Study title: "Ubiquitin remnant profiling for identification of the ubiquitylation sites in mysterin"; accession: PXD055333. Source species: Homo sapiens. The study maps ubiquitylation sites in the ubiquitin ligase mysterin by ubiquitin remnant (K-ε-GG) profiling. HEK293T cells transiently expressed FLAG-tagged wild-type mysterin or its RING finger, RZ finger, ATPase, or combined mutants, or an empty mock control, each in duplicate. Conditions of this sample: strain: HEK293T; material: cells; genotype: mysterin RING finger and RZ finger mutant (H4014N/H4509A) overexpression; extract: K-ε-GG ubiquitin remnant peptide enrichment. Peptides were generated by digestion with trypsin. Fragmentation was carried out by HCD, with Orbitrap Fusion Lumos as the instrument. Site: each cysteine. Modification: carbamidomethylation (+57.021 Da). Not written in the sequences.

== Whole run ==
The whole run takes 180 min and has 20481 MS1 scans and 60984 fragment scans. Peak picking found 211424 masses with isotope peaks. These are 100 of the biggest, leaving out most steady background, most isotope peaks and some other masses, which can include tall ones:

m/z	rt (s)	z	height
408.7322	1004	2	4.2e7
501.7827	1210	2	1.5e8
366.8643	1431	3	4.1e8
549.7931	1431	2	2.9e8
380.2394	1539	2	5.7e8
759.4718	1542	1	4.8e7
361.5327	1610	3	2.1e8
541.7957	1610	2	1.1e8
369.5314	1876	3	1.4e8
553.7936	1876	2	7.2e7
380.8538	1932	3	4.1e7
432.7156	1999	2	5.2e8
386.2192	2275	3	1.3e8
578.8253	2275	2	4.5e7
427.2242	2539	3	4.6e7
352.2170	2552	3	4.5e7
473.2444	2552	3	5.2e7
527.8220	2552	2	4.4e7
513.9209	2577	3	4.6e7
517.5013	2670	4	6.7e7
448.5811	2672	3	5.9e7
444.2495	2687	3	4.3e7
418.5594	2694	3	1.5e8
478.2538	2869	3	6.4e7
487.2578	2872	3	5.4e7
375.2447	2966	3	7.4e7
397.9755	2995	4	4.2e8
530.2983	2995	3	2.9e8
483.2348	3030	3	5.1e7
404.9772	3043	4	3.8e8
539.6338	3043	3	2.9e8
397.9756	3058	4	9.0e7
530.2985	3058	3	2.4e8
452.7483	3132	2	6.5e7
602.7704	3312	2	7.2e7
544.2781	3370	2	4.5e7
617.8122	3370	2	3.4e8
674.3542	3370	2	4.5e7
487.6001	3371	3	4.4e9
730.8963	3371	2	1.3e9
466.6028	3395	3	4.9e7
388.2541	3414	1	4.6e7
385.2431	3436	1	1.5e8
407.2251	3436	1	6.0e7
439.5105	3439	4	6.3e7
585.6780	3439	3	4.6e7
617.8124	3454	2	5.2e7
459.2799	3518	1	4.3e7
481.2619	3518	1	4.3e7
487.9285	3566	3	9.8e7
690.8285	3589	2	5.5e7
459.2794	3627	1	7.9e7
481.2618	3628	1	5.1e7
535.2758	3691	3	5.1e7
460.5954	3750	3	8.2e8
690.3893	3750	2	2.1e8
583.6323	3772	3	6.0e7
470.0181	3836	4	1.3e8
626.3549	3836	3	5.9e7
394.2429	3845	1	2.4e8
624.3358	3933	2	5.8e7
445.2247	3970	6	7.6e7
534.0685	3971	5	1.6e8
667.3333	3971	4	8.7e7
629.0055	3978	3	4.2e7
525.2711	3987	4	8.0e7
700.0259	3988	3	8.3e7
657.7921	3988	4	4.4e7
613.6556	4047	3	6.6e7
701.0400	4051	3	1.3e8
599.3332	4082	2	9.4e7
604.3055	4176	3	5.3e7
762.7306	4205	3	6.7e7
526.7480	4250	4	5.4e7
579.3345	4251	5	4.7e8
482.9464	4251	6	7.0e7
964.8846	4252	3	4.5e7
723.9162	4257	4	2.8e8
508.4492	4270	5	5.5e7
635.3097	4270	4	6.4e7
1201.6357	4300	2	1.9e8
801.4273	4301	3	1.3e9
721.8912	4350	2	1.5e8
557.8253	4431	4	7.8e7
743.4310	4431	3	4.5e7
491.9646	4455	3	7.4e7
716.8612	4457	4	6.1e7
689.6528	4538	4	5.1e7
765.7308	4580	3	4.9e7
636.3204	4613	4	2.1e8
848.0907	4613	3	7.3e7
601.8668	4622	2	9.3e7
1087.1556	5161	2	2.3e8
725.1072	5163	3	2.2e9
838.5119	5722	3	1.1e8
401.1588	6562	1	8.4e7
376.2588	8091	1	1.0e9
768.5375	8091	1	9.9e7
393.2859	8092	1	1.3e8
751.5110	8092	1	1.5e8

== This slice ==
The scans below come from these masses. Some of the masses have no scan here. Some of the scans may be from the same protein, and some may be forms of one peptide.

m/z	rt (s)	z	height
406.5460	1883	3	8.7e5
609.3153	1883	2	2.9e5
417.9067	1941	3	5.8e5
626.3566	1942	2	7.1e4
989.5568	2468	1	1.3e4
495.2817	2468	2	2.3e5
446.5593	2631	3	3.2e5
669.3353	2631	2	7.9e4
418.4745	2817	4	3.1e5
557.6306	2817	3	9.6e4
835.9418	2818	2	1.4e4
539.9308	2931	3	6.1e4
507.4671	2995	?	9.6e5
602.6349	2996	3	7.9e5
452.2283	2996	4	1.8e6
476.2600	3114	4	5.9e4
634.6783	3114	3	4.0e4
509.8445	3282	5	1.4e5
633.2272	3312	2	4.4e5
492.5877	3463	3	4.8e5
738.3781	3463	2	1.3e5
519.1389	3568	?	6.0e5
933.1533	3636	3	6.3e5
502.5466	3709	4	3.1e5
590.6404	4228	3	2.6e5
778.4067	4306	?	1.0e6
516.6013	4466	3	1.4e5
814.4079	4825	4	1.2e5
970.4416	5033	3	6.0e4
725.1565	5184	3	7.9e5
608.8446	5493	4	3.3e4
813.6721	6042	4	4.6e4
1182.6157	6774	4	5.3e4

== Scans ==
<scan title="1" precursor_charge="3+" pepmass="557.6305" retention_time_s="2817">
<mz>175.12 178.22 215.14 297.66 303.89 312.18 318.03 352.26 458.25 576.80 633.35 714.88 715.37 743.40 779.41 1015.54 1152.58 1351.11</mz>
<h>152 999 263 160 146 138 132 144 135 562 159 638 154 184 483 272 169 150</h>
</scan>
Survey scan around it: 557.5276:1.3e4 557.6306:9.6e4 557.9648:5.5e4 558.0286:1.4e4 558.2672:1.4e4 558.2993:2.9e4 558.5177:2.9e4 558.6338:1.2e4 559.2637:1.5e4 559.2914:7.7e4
Interpreted peaks: 175.12 -> y1; 312.18 -> y2; 1015.54 -> y7; 576.80 -> y8^2; 633.35 -> y9^2; 714.88 -> y10^2; 779.41 -> y11^2; 215.14 -> a2
ID: IEYIHSK(gg)NFIHR (0.99)
Source protein: Casein kinase I isoform epsilon (CSNK1E, P49674) (or a close relative)

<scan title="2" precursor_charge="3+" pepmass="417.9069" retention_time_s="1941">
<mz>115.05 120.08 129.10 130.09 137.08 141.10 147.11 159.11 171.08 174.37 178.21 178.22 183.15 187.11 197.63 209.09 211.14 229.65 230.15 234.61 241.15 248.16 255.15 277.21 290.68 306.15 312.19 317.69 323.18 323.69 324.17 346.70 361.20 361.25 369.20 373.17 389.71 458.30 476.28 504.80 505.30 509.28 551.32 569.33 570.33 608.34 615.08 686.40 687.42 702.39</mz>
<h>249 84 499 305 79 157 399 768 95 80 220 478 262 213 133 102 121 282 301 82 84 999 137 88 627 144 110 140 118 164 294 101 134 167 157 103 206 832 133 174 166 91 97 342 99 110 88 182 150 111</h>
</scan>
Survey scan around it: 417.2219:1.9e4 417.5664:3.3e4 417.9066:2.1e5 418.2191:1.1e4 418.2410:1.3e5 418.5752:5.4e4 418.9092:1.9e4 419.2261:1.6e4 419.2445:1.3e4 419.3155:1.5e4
Interpreted peaks: 147.11 -> y1; 248.16 -> y2; 361.25 -> y3; 458.30 -> y4; 229.65 -> y4^2; 686.40 -> y6; 187.11 -> b2; 324.17 -> b3; 129.10 -> y1-H2O; 130.09 -> y1-NH3; 230.15 -> y2-H2O; 569.33 -> y5-H2O; 306.15 -> b3-H2O; 159.11 -> a2; 183.15 -> int PI-CO; 211.14 -> int PI; 312.19 -> int PIT
ID: SVHK(gg)VEPITK (0.99)
Source protein: Proteasome subunit alpha type-2 (PSMA2, P25787)

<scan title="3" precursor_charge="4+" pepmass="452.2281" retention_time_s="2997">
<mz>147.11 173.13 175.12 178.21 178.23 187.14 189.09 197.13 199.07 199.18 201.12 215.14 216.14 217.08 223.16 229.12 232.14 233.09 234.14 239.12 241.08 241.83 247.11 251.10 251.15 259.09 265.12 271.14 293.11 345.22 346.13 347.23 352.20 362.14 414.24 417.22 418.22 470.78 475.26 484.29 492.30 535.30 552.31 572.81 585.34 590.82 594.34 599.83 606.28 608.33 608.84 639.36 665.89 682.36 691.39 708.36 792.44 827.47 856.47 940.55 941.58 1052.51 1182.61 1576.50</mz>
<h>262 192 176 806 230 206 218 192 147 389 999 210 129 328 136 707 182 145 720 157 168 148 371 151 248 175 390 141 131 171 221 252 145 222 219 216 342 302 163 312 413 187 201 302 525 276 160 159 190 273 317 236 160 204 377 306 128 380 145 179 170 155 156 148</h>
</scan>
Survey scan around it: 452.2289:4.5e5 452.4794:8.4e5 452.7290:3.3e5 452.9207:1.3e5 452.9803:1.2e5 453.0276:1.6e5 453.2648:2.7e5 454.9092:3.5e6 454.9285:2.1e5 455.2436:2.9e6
Interpreted peaks: 147.11 -> y1; 234.14 -> y2; 347.23 -> y3; 484.29 -> y4; 585.34 -> y5; 827.47 -> y6; 414.24 -> y6^2; 940.55 -> y7; 470.78 -> y7^2; 535.30 -> y8^2; 599.83 -> y9^2; 229.12 -> b2; 216.14 -> y2-H2O; 590.82 -> y9-H2O^2; 201.12 -> a2; 346.13 -> int SEE; 594.34 -> int LK(gg)TH
ID: VEYSEEELK(gg)THISK (0.99)
Source protein: X-ray repair cross-complementing protein 6 (XRCC6, P12956)

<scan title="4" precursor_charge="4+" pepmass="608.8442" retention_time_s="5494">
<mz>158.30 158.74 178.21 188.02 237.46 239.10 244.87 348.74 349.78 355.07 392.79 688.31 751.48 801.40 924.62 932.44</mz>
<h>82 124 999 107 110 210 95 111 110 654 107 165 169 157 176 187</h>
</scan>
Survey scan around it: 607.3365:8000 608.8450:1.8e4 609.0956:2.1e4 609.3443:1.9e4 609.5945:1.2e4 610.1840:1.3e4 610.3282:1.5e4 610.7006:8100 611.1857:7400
Interpreted peaks: 924.62 -> y7; 688.31 -> b6; 801.40 -> b7; 932.44 -> b8
ID: RFDDPGLMLMGFKPLVLLK(gg)K (0.55); or none of these (0.45)
Source protein: X-ray repair cross-complementing protein 6 (XRCC6, P12956), if the peptide is right

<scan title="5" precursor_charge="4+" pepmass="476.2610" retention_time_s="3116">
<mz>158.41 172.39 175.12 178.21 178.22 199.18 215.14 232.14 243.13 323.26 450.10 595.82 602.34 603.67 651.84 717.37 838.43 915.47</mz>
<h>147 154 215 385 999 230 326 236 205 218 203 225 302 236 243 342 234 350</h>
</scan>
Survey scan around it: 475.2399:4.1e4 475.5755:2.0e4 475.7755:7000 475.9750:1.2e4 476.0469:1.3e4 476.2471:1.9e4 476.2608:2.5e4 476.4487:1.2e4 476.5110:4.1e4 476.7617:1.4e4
Interpreted peaks: 175.12 -> y1; 602.34 -> y4; 915.47 -> y7; 595.82 -> y9^2; 717.37 -> y11^2; 838.43 -> y13^2; 199.18 -> a2
ID: ILELDQFKGQQGQK(gg)R (0.90)
Source protein: X-ray repair cross-complementing protein 6 (XRCC6, P12956)

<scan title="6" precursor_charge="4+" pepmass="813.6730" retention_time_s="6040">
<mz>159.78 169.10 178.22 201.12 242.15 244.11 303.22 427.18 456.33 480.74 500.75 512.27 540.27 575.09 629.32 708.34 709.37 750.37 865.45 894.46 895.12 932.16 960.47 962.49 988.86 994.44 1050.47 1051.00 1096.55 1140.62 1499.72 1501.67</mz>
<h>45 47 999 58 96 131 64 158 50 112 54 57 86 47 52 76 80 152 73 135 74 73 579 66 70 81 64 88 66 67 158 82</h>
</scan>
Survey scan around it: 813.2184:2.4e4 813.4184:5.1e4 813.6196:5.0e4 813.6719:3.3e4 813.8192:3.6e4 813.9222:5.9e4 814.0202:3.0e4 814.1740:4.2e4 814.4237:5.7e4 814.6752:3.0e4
Interpreted peaks: 629.32 -> y5; 960.47 -> y8; 480.74 -> y8^2; 1499.72 -> y13; 750.37 -> y13^2; 244.11 -> b2; 427.18 -> int PAEE; 540.27 -> int PAEEI
ID: GWLAK(gg)LGPDGAAFLQIPAEEIPAYMSVHR (0.60); or none of these (0.40)
Source protein: TRPM8 channel-associated factor 1 (TCAF1, Q9Y4C2), if the peptide is right

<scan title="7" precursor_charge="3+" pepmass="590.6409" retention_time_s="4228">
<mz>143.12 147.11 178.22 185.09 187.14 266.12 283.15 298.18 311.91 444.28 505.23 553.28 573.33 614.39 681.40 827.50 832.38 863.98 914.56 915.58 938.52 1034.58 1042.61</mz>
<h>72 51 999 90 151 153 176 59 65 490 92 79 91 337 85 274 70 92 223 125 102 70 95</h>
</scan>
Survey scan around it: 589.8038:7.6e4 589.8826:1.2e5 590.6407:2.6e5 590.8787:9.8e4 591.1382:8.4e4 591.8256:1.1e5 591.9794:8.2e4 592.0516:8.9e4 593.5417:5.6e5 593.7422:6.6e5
Interpreted peaks: 147.11 -> y1; 444.28 -> y4; 614.39 -> y6; 827.50 -> y9; 553.28 -> b3; 938.52 -> y10-NH3; 283.15 -> a2; 298.18 -> int IPS; 505.23 -> int K(gg)MM
ID: FYK(gg)MMQGGVGIPSIK (0.90)
Source protein: Casein kinase I isoform epsilon (CSNK1E, P49674)

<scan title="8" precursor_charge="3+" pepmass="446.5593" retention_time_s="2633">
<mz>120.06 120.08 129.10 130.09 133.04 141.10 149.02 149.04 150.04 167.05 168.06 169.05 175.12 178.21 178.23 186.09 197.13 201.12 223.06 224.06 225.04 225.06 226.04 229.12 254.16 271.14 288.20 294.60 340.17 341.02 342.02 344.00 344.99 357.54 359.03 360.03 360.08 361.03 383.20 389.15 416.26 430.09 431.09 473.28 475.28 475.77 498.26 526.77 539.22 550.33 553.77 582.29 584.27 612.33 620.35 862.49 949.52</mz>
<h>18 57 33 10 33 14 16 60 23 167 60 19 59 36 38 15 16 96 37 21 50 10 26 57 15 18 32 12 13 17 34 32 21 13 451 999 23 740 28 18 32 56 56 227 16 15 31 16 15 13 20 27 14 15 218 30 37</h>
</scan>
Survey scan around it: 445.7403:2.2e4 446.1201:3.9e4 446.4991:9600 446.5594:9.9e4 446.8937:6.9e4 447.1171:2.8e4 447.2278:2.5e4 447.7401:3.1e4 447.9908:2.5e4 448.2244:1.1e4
Interpreted peaks: 175.12 -> y1; 288.20 -> y2; 416.26 -> y3; 473.28 -> y4; 620.35 -> y5; 862.49 -> y6; 949.52 -> y7; 229.12 -> b2; 389.15 -> b3; 582.29 -> b9^2; 201.12 -> a2; 120.08 -> imm. F; 133.04 -> imm. C(cam)
ID: VECSK(gg)FGQIR (0.99)
Source protein: 17S U2 SnRNP complex component HTATSF1 (HTATSF1, O43719)

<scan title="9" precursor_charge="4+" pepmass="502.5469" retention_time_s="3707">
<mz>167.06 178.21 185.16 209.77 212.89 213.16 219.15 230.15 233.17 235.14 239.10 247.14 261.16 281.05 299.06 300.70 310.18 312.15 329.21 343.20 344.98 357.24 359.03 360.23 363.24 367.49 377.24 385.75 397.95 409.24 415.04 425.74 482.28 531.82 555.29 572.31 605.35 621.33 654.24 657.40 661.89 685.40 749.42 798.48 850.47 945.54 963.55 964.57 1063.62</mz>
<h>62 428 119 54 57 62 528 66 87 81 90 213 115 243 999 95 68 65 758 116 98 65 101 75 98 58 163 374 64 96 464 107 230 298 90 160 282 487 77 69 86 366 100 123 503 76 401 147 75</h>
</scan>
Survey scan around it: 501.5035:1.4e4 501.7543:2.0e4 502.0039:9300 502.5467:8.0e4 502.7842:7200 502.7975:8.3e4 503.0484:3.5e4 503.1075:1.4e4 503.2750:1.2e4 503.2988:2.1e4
Interpreted peaks: 310.18 -> y2; 409.24 -> y3; 621.33 -> y5; 749.42 -> y6; 850.47 -> y7; 425.74 -> y7^2; 963.55 -> y8; 482.28 -> y8^2; 531.82 -> y9^2; 605.35 -> y10^2; 661.89 -> y11^2; 572.31 -> b4; 685.40 -> b5; 343.20 -> b5^2; 798.48 -> b6; 945.54 -> b7; 555.29 -> b4-NH3; 657.40 -> a5; 312.15 -> int PDV
ID: K(gg)SKNILFVITKPDVYK (0.50); or KSK(gg)NILFVITKPDVYK (0.50)
Source protein: Nascent polypeptide-associated complex subunit alpha (NACA, Q13765) (or a close relative)

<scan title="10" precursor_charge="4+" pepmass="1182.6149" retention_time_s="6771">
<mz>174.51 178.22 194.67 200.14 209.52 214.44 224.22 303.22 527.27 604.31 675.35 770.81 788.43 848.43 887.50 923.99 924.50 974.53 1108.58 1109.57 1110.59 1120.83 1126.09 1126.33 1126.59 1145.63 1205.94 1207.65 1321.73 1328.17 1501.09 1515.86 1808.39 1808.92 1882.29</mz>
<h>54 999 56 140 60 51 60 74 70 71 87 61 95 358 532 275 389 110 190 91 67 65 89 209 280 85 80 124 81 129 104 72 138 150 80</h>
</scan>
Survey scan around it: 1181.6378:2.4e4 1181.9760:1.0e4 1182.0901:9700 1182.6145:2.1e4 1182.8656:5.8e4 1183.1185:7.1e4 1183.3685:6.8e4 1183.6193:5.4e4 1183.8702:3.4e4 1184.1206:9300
Interpreted peaks: 303.22 -> y2; 604.31 -> y5; 848.43 -> y7; 1108.58 -> y9; 1207.65 -> y10; 923.99 -> y16^2; 974.53 -> y17^2; 1321.73 -> b12-H2O; 200.14 -> a2; 527.27 -> int PPGFQ; 675.35 -> int PPYFVA; 924.50 -> y16^2 M+1
ID: NIPPYFVALVPQEEELDDQK(gg)IQVTPPGFQLVFLPFADDKR (0.60); or none of these (0.40)
Source protein: X-ray repair cross-complementing protein 6 (XRCC6, P12956), if the peptide is right

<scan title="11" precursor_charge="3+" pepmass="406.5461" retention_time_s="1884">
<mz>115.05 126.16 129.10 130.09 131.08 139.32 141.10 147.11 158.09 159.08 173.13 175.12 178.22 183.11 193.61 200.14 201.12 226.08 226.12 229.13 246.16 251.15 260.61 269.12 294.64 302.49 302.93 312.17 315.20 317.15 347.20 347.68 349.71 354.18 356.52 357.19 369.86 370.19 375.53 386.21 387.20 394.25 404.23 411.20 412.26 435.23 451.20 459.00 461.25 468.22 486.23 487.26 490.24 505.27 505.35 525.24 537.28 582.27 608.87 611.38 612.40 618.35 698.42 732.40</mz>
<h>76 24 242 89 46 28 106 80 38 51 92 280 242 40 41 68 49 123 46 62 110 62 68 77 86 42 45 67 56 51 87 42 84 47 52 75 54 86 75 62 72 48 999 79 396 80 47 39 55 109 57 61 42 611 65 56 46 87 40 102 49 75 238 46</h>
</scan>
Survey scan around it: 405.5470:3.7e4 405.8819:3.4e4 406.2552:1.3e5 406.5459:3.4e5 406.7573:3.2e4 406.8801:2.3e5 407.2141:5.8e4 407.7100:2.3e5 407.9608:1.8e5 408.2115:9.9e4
Interpreted peaks: 175.12 -> y1; 246.16 -> y2; 347.20 -> y3; 404.23 -> y4; 505.27 -> y5; 618.35 -> y6; 732.40 -> y7; 486.23 -> b3; 357.19 -> b5^2; 158.09 -> y1-NH3; 229.13 -> y2-NH3; 386.21 -> y4-H2O; 387.20 -> y4-NH3; 193.61 -> y4-H2O^2; 487.26 -> y5-H2O; 226.08 -> b2-H2O; 468.22 -> b3-H2O; 582.27 -> b4-H2O; 131.08 -> int TG-CO; 159.08 -> int TG
ID: ENK(gg)NLTGTAR (0.99)
Source protein: Casein kinase I isoform epsilon (CSNK1E, P49674) (or a close relative)

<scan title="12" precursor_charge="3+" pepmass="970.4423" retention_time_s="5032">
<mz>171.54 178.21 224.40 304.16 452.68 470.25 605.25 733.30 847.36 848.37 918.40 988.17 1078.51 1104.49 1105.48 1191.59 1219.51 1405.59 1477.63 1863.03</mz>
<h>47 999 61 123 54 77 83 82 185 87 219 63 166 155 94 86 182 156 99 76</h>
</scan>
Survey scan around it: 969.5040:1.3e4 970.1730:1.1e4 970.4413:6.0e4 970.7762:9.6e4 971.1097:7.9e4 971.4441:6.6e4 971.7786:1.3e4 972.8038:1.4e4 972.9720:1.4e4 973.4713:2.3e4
Interpreted peaks: 304.16 -> y2; 605.25 -> y5; 733.30 -> y6; 847.36 -> y7; 918.40 -> y8; 1104.49 -> y9; 1219.51 -> y10; 1405.59 -> y11; 1078.51 -> b9; 1191.59 -> b10
ID: FMK(gg)CGGGLLIGGQAWDWANQGEDER (0.90)
Source protein: TRPM8 channel-associated factor 1 (TCAF1, Q9Y4C2)

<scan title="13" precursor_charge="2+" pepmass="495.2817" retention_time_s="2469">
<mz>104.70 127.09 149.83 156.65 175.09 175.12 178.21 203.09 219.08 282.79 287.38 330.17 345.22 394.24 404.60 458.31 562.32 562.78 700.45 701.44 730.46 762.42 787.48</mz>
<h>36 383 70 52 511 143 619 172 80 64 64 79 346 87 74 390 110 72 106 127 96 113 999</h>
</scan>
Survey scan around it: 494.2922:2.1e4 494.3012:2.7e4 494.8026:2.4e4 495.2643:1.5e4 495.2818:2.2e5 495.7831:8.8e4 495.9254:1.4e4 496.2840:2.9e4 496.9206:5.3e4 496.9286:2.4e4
Interpreted peaks: 175.12 -> y1; 345.22 -> y3; 458.31 -> y4; 700.45 -> y5; 787.48 -> y6; 394.24 -> y6^2; 203.09 -> b2; 175.09 -> a2; 219.08 -> int MS
ID: AMSK(gg)LGLR (0.99)
Source protein: Nascent polypeptide-associated complex subunit alpha (NACA, Q13765) (or a close relative)

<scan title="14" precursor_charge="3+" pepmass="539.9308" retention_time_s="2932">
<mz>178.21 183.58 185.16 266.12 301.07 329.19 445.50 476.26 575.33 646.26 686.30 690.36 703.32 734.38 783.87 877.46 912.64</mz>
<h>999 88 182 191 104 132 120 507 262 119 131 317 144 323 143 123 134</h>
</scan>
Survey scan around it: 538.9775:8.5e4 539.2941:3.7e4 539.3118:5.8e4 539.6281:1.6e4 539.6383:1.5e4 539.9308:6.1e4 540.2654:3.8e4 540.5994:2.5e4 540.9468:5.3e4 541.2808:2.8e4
Interpreted peaks: 329.19 -> y3; 476.26 -> y4; 575.33 -> y5; 690.36 -> y6; 266.12 -> b2; 686.30 -> b6
ID: HQFGTDK(gg)DVFGPR (0.99)
Source protein: SR-related and CTD-associated factor 4 (SCAF4, O95104)

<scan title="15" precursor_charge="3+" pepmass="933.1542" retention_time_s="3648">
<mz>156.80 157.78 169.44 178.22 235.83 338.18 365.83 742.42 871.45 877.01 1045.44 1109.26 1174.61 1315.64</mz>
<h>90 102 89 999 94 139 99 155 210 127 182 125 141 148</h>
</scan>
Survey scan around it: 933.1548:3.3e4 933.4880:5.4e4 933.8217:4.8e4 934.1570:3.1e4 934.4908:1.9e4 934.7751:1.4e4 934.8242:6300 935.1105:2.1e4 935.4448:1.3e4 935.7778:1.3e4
Interpreted peaks: 338.18 -> y2; 1045.44 -> y9; 742.42 -> b12^2; 877.01 -> b15^2
ID: SVHKVEPITK(gg)HIGLVYSGMGPDYR (0.30); or SVHK(gg)VEPITKHIGLVYSGMGPDYR (0.25); or none of these (0.45)
Source protein: Proteasome subunit alpha type-2 (PSMA2, P25787), if the peptide is right

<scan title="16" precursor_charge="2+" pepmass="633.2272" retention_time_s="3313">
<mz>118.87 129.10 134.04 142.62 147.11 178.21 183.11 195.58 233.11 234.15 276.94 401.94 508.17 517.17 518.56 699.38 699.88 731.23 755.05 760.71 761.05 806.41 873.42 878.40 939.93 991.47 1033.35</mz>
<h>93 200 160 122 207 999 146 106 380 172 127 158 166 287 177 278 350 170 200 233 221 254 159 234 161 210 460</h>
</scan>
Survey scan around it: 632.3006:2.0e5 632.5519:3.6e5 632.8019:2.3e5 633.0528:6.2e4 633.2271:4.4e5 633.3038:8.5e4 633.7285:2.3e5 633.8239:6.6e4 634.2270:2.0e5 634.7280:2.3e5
Interpreted peaks: none
ID: none found

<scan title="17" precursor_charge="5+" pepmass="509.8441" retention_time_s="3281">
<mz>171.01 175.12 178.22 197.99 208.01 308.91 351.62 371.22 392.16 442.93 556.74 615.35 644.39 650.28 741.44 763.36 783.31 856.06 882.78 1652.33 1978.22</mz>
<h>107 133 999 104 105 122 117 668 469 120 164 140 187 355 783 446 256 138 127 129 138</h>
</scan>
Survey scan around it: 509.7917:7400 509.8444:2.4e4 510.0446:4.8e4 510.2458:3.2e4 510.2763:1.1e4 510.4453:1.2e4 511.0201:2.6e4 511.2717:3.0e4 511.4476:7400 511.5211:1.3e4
Interpreted peaks: none
ID: unidentified

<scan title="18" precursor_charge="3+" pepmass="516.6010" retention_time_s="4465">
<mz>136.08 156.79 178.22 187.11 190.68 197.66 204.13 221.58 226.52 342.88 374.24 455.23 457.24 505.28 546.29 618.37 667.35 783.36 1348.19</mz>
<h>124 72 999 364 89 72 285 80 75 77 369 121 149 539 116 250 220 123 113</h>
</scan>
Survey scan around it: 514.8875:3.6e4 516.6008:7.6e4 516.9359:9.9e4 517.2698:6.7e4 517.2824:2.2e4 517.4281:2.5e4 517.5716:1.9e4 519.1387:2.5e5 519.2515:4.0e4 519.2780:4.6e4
Interpreted peaks: 204.13 -> y2; 374.24 -> y4; 505.28 -> y5; 618.37 -> y6; 546.29 -> y10^2; 667.35 -> y11^2; 457.24 -> b3; 783.36 -> b6; 187.11 -> a2; 455.23 -> int K(gg)PD
ID: DVK(gg)PDNFLMGLGK (0.99)
Source protein: Casein kinase I isoform epsilon (CSNK1E, P49674) (or a close relative)

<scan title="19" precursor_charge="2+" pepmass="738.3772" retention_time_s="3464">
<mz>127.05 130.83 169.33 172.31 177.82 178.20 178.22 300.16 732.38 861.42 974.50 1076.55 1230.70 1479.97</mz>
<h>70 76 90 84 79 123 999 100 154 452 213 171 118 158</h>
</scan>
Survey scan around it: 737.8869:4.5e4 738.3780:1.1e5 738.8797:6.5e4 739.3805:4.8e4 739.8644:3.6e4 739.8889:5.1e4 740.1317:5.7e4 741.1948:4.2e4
Interpreted peaks: 732.38 -> y4; 861.42 -> y5; 974.50 -> y6; 300.16 -> b3
ID: LGETTLEEWK(gg)R (0.90)
Source protein: TRPM8 channel-associated factor 1 (TCAF1, Q9Y4C2)

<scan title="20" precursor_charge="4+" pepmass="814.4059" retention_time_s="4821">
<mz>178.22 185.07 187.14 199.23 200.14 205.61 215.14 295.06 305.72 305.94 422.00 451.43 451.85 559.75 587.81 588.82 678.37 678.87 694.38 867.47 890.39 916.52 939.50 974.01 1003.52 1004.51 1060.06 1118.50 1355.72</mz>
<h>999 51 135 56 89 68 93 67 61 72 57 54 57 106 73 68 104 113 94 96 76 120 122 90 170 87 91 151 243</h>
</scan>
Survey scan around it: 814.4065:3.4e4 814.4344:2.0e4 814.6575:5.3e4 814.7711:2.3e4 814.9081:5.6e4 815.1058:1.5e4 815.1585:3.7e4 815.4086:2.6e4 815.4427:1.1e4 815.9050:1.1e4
Interpreted peaks: 890.39 -> y7; 1118.50 -> y9; 559.75 -> y9^2; 939.50 -> b9; 694.38 -> b13^2; 867.47 -> b16-NH3^2; 1003.52 -> b18-H2O^2; 1060.06 -> b19-H2O^2; 200.14 -> a2
ID: NIGSNRPLSPHITIYSWSLPMAM(ox)SICHR (0.40); or NIGSNRPLSPHITIYSWSLPM(ox)AMSICHR (0.20); or none of these (0.40)
Source protein: Succinate dehydrogenase cytochrome b560 subunit, mitochondrial (SDHC, Q99643), if the peptide is right

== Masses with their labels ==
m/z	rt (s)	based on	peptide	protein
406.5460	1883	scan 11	ENK(gg)NLTGTAR	CSNK1E (or a close relative)
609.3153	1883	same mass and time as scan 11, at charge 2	ENK(gg)NLTGTAR	CSNK1E (or a close relative)
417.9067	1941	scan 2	SVHK(gg)VEPITK	PSMA2
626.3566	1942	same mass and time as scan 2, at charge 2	SVHK(gg)VEPITK	PSMA2
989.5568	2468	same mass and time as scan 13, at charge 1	AMSK(gg)LGLR	NACA (or a close relative)
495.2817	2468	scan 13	AMSK(gg)LGLR	NACA (or a close relative)
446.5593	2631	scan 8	VECSK(gg)FGQIR	HTATSF1
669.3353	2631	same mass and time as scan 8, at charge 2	VECSK(gg)FGQIR	HTATSF1
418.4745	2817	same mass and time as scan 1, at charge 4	IEYIHSK(gg)NFIHR	CSNK1E (or a close relative)
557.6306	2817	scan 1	IEYIHSK(gg)NFIHR	CSNK1E (or a close relative)
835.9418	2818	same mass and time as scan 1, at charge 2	IEYIHSK(gg)NFIHR	CSNK1E (or a close relative)
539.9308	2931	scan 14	HQFGTDK(gg)DVFGPR	SCAF4
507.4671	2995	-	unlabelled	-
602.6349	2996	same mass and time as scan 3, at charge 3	VEYSEEELK(gg)THISK	XRCC6
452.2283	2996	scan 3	VEYSEEELK(gg)THISK	XRCC6
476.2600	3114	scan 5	ILELDQFKGQQGQK(gg)R	XRCC6
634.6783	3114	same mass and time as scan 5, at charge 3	ILELDQFKGQQGQK(gg)R	XRCC6
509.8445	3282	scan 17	unlabelled	-
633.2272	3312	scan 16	unlabelled	-
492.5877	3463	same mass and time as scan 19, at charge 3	LGETTLEEWK(gg)R	TCAF1
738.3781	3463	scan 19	LGETTLEEWK(gg)R	TCAF1
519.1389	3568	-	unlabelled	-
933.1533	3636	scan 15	SVHKVEPITK(gg)HIGLVYSGMGPDYR (only a guess)	PSMA2, if the peptide is right
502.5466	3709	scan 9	K(gg)SKNILFVITKPDVYK (site uncertain)	NACA (or a close relative)
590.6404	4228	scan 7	FYK(gg)MMQGGVGIPSIK	CSNK1E
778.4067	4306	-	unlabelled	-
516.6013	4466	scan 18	DVK(gg)PDNFLMGLGK	CSNK1E (or a close relative)
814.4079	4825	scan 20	NIGSNRPLSPHITIYSWSLPMAM(ox)SICHR (only a guess)	SDHC, if the peptide is right
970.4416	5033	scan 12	FMK(gg)CGGGLLIGGQAWDWANQGEDER	TCAF1
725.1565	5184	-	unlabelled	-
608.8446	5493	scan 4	RFDDPGLMLMGFKPLVLLK(gg)K (uncertain)	XRCC6, if the peptide is right
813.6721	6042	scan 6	GWLAK(gg)LGPDGAAFLQIPAEEIPAYMSVHR (uncertain)	TCAF1, if the peptide is right
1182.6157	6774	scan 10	NIPPYFVALVPQEEELDDQK(gg)IQVTPPGFQLVFLPFADDKR (uncertain)	XRCC6, if the peptide is right

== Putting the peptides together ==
- Scans 1, 7, 11 and 18: 4 peptides of Casein kinase I isoform epsilon (CSNK1E, P49674). These scans cover residues 55-69, 116-140 and 169-178 of its 416 residues. 3 of the peptides could also come from a close relative.
- Scans 3 and 5: 2 peptides of X-ray repair cross-complementing protein 6 (XRCC6, P12956). These scans cover residues 116-130 and 557-570 of its 609 residues. Scans 4 and 10 may belong here too.
- Scans 9 and 13: 2 peptides of Nascent polypeptide-associated complex subunit alpha (NACA, Q13765). These scans cover residues 79-86 and 98-113 of its 215 residues. Each could also come from a close relative.
- Scans 12 and 19: 2 peptides of TRPM8 channel-associated factor 1 (TCAF1, Q9Y4C2). These scans cover residues 141-165 and 642-652 of its 921 residues. Scan 6 may belong here too.